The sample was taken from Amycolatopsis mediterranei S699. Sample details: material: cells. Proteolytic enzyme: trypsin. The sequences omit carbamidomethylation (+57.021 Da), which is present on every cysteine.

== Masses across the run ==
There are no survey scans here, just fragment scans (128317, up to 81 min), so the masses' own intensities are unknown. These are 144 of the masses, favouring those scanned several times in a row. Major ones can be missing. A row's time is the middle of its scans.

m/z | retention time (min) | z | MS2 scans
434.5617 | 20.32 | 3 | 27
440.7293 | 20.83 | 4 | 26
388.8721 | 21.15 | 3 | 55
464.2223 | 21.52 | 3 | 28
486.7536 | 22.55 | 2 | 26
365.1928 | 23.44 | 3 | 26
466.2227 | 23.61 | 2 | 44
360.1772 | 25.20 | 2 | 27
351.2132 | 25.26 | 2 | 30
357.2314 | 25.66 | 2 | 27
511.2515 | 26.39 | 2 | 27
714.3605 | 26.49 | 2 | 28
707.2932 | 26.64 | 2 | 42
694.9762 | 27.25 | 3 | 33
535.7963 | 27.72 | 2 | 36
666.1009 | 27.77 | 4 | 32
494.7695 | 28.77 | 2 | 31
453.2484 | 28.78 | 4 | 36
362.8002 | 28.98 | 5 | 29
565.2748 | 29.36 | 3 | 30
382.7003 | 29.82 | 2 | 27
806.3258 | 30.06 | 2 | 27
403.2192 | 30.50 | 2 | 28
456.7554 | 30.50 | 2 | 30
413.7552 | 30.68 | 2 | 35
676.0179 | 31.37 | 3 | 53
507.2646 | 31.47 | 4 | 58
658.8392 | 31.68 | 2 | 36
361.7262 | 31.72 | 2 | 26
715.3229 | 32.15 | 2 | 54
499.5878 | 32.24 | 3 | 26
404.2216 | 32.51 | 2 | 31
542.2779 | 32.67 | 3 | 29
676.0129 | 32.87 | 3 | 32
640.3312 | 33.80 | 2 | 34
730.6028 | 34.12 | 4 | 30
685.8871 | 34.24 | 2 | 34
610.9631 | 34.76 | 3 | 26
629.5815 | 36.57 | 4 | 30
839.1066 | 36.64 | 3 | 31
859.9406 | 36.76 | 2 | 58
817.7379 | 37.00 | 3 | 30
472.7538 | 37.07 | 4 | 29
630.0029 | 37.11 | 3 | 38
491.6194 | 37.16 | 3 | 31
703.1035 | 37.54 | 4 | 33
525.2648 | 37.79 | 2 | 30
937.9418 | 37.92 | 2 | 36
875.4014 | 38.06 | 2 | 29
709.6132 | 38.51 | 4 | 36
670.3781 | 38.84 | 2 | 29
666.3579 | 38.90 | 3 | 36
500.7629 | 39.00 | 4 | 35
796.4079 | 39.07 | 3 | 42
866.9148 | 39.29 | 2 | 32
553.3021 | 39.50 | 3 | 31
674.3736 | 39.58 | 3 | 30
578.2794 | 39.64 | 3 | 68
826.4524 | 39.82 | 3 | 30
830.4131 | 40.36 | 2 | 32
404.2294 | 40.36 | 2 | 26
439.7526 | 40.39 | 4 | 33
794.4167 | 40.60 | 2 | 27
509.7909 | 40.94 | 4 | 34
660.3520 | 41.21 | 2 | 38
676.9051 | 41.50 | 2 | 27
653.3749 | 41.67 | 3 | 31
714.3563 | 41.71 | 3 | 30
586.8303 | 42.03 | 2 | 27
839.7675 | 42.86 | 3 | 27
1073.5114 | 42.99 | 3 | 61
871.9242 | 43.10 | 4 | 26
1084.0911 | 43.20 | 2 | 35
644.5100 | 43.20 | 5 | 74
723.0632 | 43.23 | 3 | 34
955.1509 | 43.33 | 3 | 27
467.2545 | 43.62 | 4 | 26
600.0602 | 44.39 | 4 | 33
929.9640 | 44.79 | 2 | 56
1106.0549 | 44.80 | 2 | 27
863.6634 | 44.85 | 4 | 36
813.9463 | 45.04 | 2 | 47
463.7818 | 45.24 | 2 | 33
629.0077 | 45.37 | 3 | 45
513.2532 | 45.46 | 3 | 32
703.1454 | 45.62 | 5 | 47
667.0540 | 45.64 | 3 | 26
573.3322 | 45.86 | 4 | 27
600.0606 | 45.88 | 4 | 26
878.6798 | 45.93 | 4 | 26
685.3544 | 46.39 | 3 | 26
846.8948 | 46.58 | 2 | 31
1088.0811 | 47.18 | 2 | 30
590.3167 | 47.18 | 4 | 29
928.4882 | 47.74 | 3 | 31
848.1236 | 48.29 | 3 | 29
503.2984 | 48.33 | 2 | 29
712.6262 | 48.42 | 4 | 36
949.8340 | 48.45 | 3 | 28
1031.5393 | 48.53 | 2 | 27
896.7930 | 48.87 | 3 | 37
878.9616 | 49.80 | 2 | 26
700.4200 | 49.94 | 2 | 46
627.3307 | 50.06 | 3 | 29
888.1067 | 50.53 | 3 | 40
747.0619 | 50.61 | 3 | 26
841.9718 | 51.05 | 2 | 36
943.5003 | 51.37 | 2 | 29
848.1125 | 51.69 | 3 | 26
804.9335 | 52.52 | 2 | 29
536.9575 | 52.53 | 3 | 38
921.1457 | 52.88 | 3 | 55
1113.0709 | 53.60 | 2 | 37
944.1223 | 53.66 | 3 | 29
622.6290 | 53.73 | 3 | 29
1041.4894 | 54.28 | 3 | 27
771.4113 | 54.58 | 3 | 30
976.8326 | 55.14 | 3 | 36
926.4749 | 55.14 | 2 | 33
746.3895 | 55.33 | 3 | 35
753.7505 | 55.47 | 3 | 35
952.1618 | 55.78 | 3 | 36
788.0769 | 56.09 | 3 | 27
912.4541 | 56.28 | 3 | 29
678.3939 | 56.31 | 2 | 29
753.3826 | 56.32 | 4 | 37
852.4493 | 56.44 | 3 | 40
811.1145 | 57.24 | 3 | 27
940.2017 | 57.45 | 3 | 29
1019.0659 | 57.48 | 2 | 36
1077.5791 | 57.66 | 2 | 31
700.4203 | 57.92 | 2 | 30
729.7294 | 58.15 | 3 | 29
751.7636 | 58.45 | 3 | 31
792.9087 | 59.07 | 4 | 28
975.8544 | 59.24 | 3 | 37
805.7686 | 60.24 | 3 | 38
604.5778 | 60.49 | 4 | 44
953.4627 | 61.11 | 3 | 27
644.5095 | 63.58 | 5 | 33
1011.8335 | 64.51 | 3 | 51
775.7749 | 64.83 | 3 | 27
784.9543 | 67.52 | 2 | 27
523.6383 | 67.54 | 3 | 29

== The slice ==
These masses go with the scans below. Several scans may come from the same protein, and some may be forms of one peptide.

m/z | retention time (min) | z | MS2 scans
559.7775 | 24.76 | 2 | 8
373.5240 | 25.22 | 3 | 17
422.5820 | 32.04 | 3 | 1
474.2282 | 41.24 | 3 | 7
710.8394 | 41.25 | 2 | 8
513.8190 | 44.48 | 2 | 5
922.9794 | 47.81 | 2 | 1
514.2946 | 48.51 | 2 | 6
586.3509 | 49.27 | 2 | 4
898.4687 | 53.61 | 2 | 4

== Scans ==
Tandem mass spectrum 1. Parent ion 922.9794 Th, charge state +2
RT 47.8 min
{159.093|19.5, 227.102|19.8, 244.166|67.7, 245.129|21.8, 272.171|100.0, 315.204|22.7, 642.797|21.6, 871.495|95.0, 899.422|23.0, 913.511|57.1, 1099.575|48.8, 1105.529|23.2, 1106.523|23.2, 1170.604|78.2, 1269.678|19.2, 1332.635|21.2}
Best hit: FPETTVAGEPITTWAPK [90%]
Protein: Chromosome partitioning protein ParA (RAM_30820, A0A9R0UB96)
Explained peaks: immonium W 159.093; internal-PE 227.102; y2 244.166; b2 245.129; y3 315.204; y8 913.511; y10 1099.575; y11 1170.604; y12 1269.678

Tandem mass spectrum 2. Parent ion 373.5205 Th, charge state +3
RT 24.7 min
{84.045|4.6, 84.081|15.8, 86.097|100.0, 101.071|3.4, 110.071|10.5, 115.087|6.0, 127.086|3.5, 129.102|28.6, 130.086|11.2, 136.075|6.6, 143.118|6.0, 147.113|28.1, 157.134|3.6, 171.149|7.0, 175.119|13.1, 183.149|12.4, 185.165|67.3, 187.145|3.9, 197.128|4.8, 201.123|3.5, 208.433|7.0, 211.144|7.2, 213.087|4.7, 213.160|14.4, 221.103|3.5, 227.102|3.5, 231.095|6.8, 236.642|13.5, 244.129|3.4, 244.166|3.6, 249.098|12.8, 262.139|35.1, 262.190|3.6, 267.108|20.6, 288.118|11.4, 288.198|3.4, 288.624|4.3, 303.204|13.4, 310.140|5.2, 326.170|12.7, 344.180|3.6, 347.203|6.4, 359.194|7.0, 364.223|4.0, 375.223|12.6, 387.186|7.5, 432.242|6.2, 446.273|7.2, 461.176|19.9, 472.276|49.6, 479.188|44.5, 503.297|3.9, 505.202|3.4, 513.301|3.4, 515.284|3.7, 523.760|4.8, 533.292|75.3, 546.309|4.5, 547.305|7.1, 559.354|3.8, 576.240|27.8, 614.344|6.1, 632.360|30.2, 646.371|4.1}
Best hit: EHPDPAPLDK [99%]
Protein: Chromosome partitioning protein ParA (RAM_30820, A0A9R0UB96)
Explained peaks: immonium E-H2O 84.045; immonium K-NH3 84.081; immonium L/I 86.097; immonium H 110.071; y1-H2O 129.102; y1-NH3 130.086; y1 147.113; internal-PL-CO 183.149; internal-PL 211.144; internal-PD 213.087; b4-H2O^2 231.095; y4^2 236.642; y2-H2O 244.129; b2-H2O 249.098; y2 262.139; b2 267.108; b5^2 288.624; internal-PDP 310.140; internal-PLD 326.170; y3 375.223; b4-H2O 461.176; y4 472.276; b4 479.188; b5 576.240

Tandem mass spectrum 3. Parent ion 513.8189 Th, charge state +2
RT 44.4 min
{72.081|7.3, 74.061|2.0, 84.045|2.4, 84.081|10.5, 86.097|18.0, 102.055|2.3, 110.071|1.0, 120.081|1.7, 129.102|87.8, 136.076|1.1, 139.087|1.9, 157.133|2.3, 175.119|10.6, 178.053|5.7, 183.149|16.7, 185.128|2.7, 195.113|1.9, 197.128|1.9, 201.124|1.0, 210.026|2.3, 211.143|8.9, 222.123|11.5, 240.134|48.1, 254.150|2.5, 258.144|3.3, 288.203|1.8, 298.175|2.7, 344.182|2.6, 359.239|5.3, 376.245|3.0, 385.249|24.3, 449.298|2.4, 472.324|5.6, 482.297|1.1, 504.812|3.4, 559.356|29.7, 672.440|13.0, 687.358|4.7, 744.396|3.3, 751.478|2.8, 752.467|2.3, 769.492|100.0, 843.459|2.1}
Best hit: EKPLSIALR [99%]
Protein: DNA-directed RNA polymerase subunit omega (rpoZ, A0A9R0NVG1)
Explained peaks: immonium E-H2O 84.045; immonium K-NH3 84.081; immonium L/I 86.097; a1 102.055; internal-IA-CO 157.133; y1 175.119; internal-PL-CO 183.149; internal-IA 185.128; internal-LS 201.124; internal-PL 211.143; b2-H2O 240.134; b2 258.144; y2 288.203; internal-PLS 298.175; y3 359.239; y7-H2O^2 376.245; y7^2 385.249; y8^2 449.298; y4 472.324; internal-PLSIA 482.297; precursor-H2O^2 504.812; y5 559.356; y6 672.440; y7-H2O 751.478; y7-NH3 752.467; y7 769.492

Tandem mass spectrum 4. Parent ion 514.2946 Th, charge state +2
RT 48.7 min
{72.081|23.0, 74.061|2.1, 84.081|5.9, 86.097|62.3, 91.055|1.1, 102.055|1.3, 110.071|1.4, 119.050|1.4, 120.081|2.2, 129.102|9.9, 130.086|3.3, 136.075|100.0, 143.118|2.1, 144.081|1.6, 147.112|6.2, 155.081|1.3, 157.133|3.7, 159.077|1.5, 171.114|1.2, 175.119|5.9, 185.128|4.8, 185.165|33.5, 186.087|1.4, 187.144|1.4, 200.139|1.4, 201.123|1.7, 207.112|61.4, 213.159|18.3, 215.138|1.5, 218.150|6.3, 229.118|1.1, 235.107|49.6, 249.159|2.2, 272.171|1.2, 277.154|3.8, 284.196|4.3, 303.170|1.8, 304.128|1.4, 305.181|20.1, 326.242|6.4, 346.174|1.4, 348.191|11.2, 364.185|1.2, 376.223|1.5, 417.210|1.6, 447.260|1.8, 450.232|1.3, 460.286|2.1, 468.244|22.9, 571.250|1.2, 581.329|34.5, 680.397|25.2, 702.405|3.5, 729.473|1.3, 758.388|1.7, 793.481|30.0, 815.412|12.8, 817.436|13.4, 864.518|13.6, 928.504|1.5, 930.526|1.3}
Best hit: YALVIYSAK [99%]
Protein: DNA-directed RNA polymerase subunit omega (rpoZ, A0A9R0NVG1)
Explained peaks: immonium V 72.081; immonium K-NH3 84.081; immonium L/I 86.097; y1-H2O 129.102; y1-NH3 130.086; immonium Y 136.075; y1 147.112; internal-AL-CO 157.133; internal-SA 159.077; internal-AL 185.128; internal-LV-CO 185.165; y2-H2O 200.139; y2-NH3 201.123; a2 207.112; internal-LV 213.159; y2 218.150; b2 235.107; internal-IY-CO 249.159; internal-IY 277.154; internal-ALV 284.196; y3 305.181; internal-LVI 326.242; internal-IYS-H2O 346.174; b3 348.191; internal-IYS 364.185; internal-VIY 376.223; b4 447.260; y4-H2O 450.232; y4 468.244; y5 581.329; y6 680.397; y7 793.481; y8 864.518

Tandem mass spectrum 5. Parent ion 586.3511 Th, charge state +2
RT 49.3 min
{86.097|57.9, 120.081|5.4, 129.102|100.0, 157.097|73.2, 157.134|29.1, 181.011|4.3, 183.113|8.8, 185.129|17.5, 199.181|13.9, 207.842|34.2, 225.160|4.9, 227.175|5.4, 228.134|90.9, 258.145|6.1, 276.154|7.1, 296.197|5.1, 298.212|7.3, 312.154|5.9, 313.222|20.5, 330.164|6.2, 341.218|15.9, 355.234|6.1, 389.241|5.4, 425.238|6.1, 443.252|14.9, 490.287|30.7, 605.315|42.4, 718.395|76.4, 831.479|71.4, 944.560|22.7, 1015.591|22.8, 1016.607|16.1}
Best hit: GVALLIDTIEK [99%]
Protein: Chromosome partitioning protein ParA (RAM_30820, A0A9R0UB96)
Explained peaks: immonium L/I 86.097; a2 129.102; b2 157.097; internal-AL-CO 157.134; internal-AL 185.129; internal-LL-CO 199.181; internal-LL 227.175; b3 228.134; y2-H2O 258.145; y2 276.154; internal-ALL 298.212; internal-IDT-H2O 312.154; a4 313.222; internal-IDT 330.164; b4 341.218; y3 389.241; internal-LIDT 443.252; y4 490.287; y5 605.315; y6 718.395; y7 831.479; y8 944.560; y9 1015.591

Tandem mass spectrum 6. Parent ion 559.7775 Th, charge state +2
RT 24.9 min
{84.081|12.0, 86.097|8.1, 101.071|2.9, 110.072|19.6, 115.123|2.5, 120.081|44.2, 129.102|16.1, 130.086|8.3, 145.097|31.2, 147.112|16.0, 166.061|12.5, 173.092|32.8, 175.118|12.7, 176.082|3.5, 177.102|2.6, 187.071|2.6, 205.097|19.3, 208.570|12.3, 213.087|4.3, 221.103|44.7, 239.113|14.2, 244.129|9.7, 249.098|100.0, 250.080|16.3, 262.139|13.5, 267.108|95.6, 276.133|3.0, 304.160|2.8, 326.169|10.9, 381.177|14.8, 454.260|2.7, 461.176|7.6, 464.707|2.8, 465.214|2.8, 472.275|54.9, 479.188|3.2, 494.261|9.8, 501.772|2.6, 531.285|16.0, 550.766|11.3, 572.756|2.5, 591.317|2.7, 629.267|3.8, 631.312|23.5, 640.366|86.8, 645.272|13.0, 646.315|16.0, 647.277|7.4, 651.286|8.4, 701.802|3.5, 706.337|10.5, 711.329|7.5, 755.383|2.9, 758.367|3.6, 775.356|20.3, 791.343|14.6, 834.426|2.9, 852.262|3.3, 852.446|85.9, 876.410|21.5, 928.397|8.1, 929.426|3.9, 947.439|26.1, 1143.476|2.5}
The same neutral mass as scan 2, in a different charge state and at about the same time. The peaks in common include scan 2's b2, b4, y1, y2 and y4.
Best hit: EHPDPAPLDK [99%]
Protein: Chromosome partitioning protein ParA (RAM_30820, A0A9R0UB96)
Explained peaks: immonium K-NH3 84.081; immonium L/I 86.097; immonium H 110.072; y1-H2O 129.102; y1-NH3 130.086; y1 147.112; internal-PD 213.087; a2 239.113; y2-H2O 244.129; b2-H2O 249.098; y2 262.139; b2 267.108; internal-PLD 326.169; internal-PDPA 381.177; y4-H2O 454.260; b4-H2O 461.176; y4 472.275; b4 479.188; internal-PAPLD 494.261; precursor-H2O^2 550.766; internal-PDPAPL 591.317; b6-H2O 629.267; y6 640.366; b6 647.277; y8 852.446
Another precursor seems to contribute: TAATEDGGLER (2+, m/z 560.27): b2 173.092; y1 175.118; y2 304.160; y5 531.285; y6 646.315; y7 775.356; y8 876.410; y9 947.439

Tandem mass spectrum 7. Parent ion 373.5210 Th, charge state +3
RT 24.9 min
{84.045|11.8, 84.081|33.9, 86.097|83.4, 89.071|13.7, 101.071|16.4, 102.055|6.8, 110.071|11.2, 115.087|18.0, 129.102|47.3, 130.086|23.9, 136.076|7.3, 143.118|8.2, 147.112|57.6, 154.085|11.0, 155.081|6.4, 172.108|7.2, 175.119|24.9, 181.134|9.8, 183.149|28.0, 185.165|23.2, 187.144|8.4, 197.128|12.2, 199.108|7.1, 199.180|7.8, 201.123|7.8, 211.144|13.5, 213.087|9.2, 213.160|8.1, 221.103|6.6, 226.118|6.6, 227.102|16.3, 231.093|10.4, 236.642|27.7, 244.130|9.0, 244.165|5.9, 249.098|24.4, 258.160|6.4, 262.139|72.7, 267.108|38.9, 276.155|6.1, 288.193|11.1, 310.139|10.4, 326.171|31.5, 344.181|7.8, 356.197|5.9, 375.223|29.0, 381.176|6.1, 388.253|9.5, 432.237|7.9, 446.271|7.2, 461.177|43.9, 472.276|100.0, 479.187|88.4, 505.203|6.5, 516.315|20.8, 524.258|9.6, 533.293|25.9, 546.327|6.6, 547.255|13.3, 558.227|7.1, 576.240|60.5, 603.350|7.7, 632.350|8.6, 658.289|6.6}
The same neutral mass as scan 6, in a different charge state and at about the same time. Recurring here: that scan's b2, b4, y1, y2 and y4.
Best hit: EHPDPAPLDK [99%]
Protein: Chromosome partitioning protein ParA (RAM_30820, A0A9R0UB96)
Explained peaks: immonium E-H2O 84.045; immonium K-NH3 84.081; immonium L/I 86.097; a1 102.055; immonium H 110.071; y1-H2O 129.102; y1-NH3 130.086; y1 147.112; internal-PL-CO 183.149; internal-PL 211.144; internal-PD 213.087; b4-H2O^2 231.093; y4^2 236.642; y2-H2O 244.130; b2-H2O 249.098; y2 262.139; b2 267.108; internal-PDP 310.139; internal-PLD 326.171; y3 375.223; internal-PDPA 381.176; b4-H2O 461.177; y4 472.276; b4 479.187; b5-H2O 558.227; b5 576.240

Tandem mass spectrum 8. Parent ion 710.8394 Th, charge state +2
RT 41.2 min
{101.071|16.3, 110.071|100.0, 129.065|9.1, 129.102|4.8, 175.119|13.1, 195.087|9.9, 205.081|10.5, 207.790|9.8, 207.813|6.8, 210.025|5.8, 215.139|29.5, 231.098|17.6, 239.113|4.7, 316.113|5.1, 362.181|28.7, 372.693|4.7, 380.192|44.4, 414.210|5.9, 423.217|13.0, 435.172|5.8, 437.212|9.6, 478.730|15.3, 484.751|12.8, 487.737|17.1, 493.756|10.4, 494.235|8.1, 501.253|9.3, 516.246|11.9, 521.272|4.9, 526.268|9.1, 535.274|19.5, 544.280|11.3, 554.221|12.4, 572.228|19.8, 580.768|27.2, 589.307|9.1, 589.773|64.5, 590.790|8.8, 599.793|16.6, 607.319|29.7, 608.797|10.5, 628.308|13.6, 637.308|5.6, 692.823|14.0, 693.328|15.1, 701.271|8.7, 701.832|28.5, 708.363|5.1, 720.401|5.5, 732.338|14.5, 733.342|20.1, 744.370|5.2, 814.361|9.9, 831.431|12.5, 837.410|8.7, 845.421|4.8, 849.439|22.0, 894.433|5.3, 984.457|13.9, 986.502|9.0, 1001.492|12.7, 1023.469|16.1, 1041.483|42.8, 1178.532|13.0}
Best hit: EIHGGLLEHTEGE [99%]
Protein: DNA-directed RNA polymerase subunit omega (rpoZ, A0A9R0NVG1)
Explained peaks: immonium H 110.071; internal-HG 195.087; y2 205.081; a2 215.139; internal-TE 231.098; internal-HT 239.113; y3-H2O 316.113; b3-H2O 362.181; b3 380.192; y4 435.172; b4 437.212; b9-H2O^2 484.751; b9^2 493.756; b5 494.235; b10-H2O^2 535.274; b10^2 544.280; y5-H2O 554.221; y5 572.228; y11-H2O^2 580.768; b6-H2O 589.307; y11^2 589.773; b11-H2O^2 599.793; b6 607.319; b11^2 608.797; b12-H2O^2 628.308; b12^2 637.308; y6 701.271; precursor-H2O^2 701.832; b7 720.401; y7 814.361; b8-H2O 831.431; b8 849.439; y9 984.457; b9 986.502; y10-H2O 1023.469; y10 1041.483; y11 1178.532

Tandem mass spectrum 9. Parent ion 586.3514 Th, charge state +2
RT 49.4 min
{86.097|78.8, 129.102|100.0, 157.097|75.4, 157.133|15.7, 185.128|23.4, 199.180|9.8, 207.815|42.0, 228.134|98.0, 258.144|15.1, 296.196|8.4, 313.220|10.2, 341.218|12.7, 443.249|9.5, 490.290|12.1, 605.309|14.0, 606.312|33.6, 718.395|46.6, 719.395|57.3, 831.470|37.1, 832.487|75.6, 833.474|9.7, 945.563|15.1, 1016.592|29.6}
Same precursor as scan 5 and at about the same time. Shared peaks include that scan's b2, b3, b4, y4, y5, y6 and y7.
Best hit: GVALLIDTIEK [99%]
Protein: Chromosome partitioning protein ParA (RAM_30820, A0A9R0UB96)
Explained peaks: immonium L/I 86.097; a2 129.102; b2 157.097; internal-AL-CO 157.133; internal-AL 185.128; b3 228.134; y2-H2O 258.144; a4 313.220; b4 341.218; internal-LIDT 443.249; y4 490.290; y5 605.309; y6 718.395; y7 831.470

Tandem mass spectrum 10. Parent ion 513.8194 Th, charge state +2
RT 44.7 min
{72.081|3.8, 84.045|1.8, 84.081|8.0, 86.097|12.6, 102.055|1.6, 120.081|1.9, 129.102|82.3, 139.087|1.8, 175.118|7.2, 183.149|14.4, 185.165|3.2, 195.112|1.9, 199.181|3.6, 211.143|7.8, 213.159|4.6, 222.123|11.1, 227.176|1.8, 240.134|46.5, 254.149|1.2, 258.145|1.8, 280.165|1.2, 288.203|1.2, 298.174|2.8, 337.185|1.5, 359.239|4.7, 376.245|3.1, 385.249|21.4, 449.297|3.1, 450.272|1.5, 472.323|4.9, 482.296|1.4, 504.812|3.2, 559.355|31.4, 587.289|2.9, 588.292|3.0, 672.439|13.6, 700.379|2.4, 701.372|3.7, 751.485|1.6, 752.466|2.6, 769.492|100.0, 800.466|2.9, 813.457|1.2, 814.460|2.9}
Same precursor as scan 3 and at about the same time. Recurring here: that scan's y2, y3, y4, y5, y6, y7, y7^2 and y8^2.
Best hit: EKPLSIALR [99%]
Protein: DNA-directed RNA polymerase subunit omega (rpoZ, A0A9R0NVG1)
Explained peaks: immonium E-H2O 84.045; immonium K-NH3 84.081; immonium L/I 86.097; a1 102.055; y1 175.118; internal-PL-CO 183.149; internal-PL 211.143; b2-H2O 240.134; b2 258.145; internal-PLS-H2O 280.165; y2 288.203; internal-PLS 298.174; b3-H2O 337.185; y3 359.239; y7-H2O^2 376.245; y7^2 385.249; y8^2 449.297; b4-H2O 450.272; y4 472.323; internal-PLSIA 482.296; precursor-H2O^2 504.812; y5 559.355; y6 672.439; y7-H2O 751.485; y7-NH3 752.466; y7 769.492

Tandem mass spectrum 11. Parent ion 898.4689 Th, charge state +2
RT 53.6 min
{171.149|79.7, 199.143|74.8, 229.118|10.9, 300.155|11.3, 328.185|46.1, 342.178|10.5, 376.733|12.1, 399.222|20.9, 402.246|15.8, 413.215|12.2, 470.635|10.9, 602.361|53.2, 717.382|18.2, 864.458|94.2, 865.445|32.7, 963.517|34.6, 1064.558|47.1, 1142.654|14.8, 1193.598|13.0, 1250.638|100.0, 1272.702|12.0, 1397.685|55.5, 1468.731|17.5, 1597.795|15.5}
Best hit: VVEAFGETVFDTVINR [99%]
Protein: Chromosome partitioning protein ParA (RAM_30820, A0A9R0UB96)
Explained peaks: a2 171.149; b2 199.143; internal-VE 229.118; internal-VEA 300.155; b3 328.185; b4 399.222; y3 402.246; y5 602.361; y6 717.382; y7 864.458; y8 963.517; y9 1064.558; y10 1193.598; y11 1250.638; y12 1397.685; y13 1468.731; y14 1597.795

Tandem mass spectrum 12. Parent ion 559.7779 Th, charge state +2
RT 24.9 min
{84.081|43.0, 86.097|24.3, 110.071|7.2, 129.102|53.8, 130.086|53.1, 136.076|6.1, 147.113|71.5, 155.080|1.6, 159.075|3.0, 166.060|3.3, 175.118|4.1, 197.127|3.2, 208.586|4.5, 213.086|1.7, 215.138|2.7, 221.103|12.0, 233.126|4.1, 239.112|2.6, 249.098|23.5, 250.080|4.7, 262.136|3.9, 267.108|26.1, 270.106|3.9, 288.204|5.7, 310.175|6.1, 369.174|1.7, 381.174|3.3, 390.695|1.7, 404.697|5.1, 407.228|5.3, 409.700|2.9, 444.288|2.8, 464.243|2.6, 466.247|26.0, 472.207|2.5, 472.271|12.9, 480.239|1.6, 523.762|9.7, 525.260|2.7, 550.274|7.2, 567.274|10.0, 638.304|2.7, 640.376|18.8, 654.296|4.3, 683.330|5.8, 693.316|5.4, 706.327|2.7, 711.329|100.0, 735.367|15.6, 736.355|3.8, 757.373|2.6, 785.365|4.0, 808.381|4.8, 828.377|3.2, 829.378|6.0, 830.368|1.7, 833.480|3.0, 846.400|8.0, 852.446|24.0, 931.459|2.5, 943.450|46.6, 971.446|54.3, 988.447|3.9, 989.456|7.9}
The same neutral mass as scan 7, in a different charge state and at about the same time. Recurring here: that scan's b2, y1, y2 and y4.
Best hit: EHPDPAPLDK [99%]
Protein: Chromosome partitioning protein ParA (RAM_30820, A0A9R0UB96)
Explained peaks: immonium K-NH3 84.081; immonium L/I 86.097; immonium H 110.071; y1-H2O 129.102; y1-NH3 130.086; y1 147.113; a2 239.112; b2-H2O 249.098; y2 262.136; b2 267.108; internal-PDPA 381.174; y4 472.271; y6 640.376; y8 852.446

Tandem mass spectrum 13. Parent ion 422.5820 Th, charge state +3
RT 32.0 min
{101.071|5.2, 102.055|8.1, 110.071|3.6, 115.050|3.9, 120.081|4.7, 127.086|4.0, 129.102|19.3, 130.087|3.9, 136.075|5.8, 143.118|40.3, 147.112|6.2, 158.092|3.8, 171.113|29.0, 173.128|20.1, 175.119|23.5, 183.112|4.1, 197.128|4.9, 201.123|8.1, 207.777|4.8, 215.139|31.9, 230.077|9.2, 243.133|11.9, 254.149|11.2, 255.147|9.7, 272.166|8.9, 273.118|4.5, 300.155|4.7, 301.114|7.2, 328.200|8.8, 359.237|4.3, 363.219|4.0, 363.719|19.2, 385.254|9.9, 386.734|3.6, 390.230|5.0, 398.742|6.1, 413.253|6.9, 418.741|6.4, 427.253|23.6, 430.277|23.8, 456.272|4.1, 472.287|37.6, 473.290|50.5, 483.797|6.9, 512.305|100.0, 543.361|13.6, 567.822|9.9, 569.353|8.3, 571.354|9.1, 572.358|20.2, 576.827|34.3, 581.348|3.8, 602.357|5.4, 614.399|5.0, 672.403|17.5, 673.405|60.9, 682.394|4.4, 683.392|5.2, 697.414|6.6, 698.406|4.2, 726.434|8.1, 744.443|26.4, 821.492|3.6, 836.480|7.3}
Best hit: LEGIGPTGRPIR [99%]
Protein: Chromosome partitioning protein ParA (RAM_30820, A0A9R0UB96)
Explained peaks: immonium E 102.055; y1-NH3 158.092; y1 175.119; a2 215.139; b2 243.133; b3 300.155; y3 385.254; y7-NH3^2 390.230; y7^2 398.742; y8-NH3^2 418.741; y8^2 427.253; y9^2 483.797; y10^2 512.305; y11-H2O^2 567.822; y11^2 576.827; y5-NH3 581.348; y6-NH3 682.394; y8-NH3 836.480

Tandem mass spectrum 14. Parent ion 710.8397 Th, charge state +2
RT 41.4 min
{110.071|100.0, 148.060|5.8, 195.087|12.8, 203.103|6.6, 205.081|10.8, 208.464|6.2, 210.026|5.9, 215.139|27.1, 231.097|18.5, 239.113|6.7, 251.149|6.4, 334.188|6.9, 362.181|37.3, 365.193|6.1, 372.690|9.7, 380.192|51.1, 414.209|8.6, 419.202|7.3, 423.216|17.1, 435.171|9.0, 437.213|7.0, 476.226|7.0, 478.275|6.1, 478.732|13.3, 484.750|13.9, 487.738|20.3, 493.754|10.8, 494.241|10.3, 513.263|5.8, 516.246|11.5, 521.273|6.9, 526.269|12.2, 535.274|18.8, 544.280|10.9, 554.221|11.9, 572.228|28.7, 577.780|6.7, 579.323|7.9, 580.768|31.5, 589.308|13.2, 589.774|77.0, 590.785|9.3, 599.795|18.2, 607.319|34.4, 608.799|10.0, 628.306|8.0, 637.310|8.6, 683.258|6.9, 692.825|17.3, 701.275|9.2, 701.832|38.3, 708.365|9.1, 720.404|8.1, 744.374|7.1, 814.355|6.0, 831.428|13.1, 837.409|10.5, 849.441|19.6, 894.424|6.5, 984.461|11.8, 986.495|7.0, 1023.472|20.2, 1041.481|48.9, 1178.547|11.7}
Same precursor as scan 8 and at about the same time. The peaks in common include that scan's y4, y5, y6, y7, y9, y10, y11 and y11^2.
Best hit: EIHGGLLEHTEGE [99%]
Protein: DNA-directed RNA polymerase subunit omega (rpoZ, A0A9R0NVG1)
Explained peaks: immonium H 110.071; y1 148.060; internal-HG 195.087; internal-TE-CO 203.103; y2 205.081; a2 215.139; internal-TE 231.097; internal-HT 239.113; internal-IH 251.149; b3-H2O 362.181; internal-IHGG 365.193; b3 380.192; b4-H2O 419.202; y4 435.171; b4 437.213; b5-H2O 476.226; b9-H2O^2 484.750; b9^2 493.754; b10-H2O^2 535.274; b10^2 544.280; y5-H2O 554.221; y5 572.228; a6 579.323; y11-H2O^2 580.768; b6-H2O 589.308; y11^2 589.774; b11-H2O^2 599.795; b6 607.319; b11^2 608.799; b12-H2O^2 628.306; b12^2 637.310; y6-H2O 683.258; y6 701.275; precursor-H2O^2 701.832; b7 720.404; y7 814.355; b8-H2O 831.428; b8 849.441; y9 984.461; b9 986.495; y10-H2O 1023.472; y10 1041.481; y11 1178.547

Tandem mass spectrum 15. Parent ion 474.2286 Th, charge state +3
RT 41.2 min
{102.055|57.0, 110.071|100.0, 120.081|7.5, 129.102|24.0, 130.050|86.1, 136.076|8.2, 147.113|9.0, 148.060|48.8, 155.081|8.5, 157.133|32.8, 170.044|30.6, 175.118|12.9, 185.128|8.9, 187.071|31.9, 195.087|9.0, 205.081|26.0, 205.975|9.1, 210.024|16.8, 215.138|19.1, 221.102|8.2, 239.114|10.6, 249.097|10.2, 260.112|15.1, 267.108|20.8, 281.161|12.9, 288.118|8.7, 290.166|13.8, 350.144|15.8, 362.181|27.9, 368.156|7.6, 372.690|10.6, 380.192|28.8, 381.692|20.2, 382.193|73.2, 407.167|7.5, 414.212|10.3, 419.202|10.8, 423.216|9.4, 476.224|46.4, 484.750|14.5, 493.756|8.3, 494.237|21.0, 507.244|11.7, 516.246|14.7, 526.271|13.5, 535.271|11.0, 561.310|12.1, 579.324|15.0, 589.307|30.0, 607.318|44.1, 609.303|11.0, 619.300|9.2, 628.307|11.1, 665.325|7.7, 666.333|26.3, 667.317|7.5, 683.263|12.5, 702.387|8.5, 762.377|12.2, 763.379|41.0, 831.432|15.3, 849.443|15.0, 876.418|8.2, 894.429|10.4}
Same neutral mass as scan 8, in a different charge state and at about the same time. Shared peaks include scan 8's b3, b5, b6, b8, b9^2 and y2.
Best hit: EIHGGLLEHTEGE [95%]
Protein: DNA-directed RNA polymerase subunit omega (rpoZ, A0A9R0NVG1)
Explained peaks: a1 102.055; immonium H 110.071; y1-H2O 130.050; y1 148.060; y2-H2O 187.071; internal-HG 195.087; y2 205.081; a2 215.138; internal-HT-H2O 221.102; internal-HT 239.114; internal-EH-H2O 249.097; internal-EH 267.108; internal-TEG 288.118; internal-EHT-H2O 350.144; b3-H2O 362.181; internal-EHT 368.156; b3 380.192; b4-H2O 419.202; b5-H2O 476.224; b9-H2O^2 484.750; b9^2 493.756; b5 494.237; b10-H2O^2 535.271; a6 579.324; b6-H2O 589.307; b6 607.318; b12-H2O^2 628.307; y6-H2O 683.263; b7-H2O 702.387; b8-H2O 831.432; b8 849.443

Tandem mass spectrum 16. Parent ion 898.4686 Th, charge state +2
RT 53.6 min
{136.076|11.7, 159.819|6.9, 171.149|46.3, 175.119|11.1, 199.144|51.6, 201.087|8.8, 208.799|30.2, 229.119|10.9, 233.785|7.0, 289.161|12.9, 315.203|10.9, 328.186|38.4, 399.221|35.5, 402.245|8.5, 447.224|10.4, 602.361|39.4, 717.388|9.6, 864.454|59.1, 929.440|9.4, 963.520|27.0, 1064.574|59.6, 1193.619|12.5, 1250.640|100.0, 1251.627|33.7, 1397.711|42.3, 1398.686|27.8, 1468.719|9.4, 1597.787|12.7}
The same precursor as scan 11 and at about the same time. Recurring here: scan 11's y6, y7, y8, y9, y10, y11, y12 and y14.
Best hit: VVEAFGETVFDTVINR [99%]
Protein: Chromosome partitioning protein ParA (RAM_30820, A0A9R0UB96)
Explained peaks: a2 171.149; y1 175.119; b2 199.144; internal-EA 201.087; internal-VE 229.119; y2 289.161; b3 328.186; b4 399.221; y3 402.245; internal-VEAF 447.224; y5 602.361; y6 717.388; y7 864.454; y8 963.520; y9 1064.574; y10 1193.619; y11 1250.640; y12 1397.711; y14 1597.787

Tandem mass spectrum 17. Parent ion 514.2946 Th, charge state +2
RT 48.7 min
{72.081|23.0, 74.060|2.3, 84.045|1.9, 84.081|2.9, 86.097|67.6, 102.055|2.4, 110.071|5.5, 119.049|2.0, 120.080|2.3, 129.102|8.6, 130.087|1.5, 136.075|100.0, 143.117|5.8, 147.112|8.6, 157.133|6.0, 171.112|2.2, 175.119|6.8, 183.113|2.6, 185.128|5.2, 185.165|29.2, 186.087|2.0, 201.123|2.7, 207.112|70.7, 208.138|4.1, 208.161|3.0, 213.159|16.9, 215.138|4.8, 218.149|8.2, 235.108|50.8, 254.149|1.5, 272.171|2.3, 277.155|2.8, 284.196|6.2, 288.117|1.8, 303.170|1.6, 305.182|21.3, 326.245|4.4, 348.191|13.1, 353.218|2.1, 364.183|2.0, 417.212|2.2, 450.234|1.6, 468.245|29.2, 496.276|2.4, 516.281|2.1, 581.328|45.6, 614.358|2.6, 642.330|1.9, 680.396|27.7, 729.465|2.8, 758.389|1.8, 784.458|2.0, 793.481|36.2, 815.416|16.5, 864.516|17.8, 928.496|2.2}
The same precursor as scan 4 and at about the same time. Recurring here: scan 4's y1, y2, y3, y4, y5, y6, y7 and y8.
Best hit: YALVIYSAK [99%]
Protein: DNA-directed RNA polymerase subunit omega (rpoZ, A0A9R0NVG1)
Explained peaks: immonium V 72.081; immonium K-NH3 84.081; immonium L/I 86.097; y1-H2O 129.102; y1-NH3 130.087; immonium Y 136.075; y1 147.112; internal-AL-CO 157.133; internal-AL 185.128; internal-LV-CO 185.165; y2-NH3 201.123; a2 207.112; internal-LV 213.159; y2 218.149; b2 235.108; internal-IY 277.155; internal-ALV 284.196; y3 305.182; internal-LVI 326.245; b3 348.191; internal-IYS 364.183; y4-H2O 450.234; y4 468.245; y5 581.328; y6 680.396; y7 793.481; y8 864.516

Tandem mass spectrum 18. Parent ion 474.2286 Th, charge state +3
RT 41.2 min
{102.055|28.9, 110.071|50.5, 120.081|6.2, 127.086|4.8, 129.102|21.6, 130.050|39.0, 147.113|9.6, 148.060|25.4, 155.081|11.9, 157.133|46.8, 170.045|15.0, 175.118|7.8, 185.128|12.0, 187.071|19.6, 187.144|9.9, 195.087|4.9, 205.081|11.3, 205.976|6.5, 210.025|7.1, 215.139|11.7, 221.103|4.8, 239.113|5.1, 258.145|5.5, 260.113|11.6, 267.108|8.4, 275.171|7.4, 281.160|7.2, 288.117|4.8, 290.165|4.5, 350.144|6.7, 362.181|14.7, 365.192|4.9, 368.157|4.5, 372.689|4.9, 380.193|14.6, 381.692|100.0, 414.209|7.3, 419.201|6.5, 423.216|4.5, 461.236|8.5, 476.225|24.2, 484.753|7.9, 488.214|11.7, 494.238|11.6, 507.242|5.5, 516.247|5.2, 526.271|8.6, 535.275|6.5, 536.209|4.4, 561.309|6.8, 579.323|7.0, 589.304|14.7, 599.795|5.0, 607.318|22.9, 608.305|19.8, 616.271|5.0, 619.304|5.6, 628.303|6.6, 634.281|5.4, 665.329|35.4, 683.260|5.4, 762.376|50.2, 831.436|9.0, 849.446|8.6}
The same precursor as scan 15 and at about the same time. Shared peaks include scan 15's b3, b5, b6, b8, y1 and y2.
Best hit: EIHGGLLEHTEGE [99%]
Protein: DNA-directed RNA polymerase subunit omega (rpoZ, A0A9R0NVG1)
Explained peaks: a1 102.055; immonium H 110.071; y1-H2O 130.050; y1 148.060; y2-H2O 187.071; y2 205.081; a2 215.139; internal-TEG 288.117; internal-EHT-H2O 350.144; b3-H2O 362.181; internal-IHGG 365.192; internal-EHT 368.157; b3 380.193; b4-H2O 419.201; b5-H2O 476.225; b9-H2O^2 484.753; b5 494.238; b10-H2O^2 535.275; a6 579.323; b6-H2O 589.304; b11-H2O^2 599.795; b6 607.318; b12-H2O^2 628.303; y6-H2O 683.260; b8-H2O 831.436; b8 849.446

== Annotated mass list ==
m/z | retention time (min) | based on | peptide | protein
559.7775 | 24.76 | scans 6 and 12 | EHPDPAPLDK | Chromosome partitioning protein ParA (A0A9R0UB96)
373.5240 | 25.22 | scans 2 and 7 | EHPDPAPLDK | Chromosome partitioning protein ParA (A0A9R0UB96)
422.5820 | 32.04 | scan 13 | LEGIGPTGRPIR | Chromosome partitioning protein ParA (A0A9R0UB96)
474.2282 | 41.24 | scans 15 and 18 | EIHGGLLEHTEGE | rpoZ
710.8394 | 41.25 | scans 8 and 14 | EIHGGLLEHTEGE | rpoZ
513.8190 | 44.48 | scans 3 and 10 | EKPLSIALR | rpoZ
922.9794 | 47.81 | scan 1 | FPETTVAGEPITTWAPK | Chromosome partitioning protein ParA (A0A9R0UB96)
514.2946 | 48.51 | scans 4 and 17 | YALVIYSAK | rpoZ
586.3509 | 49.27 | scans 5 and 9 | GVALLIDTIEK | Chromosome partitioning protein ParA (A0A9R0UB96)
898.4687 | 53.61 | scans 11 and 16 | VVEAFGETVFDTVINR | Chromosome partitioning protein ParA (A0A9R0UB96)

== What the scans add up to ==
- Scans 1, 2, 5, 6, 7, 9, 11, 12, 13 and 16: 5 peptides of Chromosome partitioning protein ParA (RAM_30820, A0A9R0UB96). These scans cover residues 47-68, 228-238, 271-286 and 290-306 of its 323 residues.
- Scans 3, 4, 8, 10, 14, 15, 17 and 18: 3 peptides of DNA-directed RNA polymerase subunit omega (rpoZ, A0A9R0NVG1). These scans cover residues 30-38 and 68-89 of its 89 residues.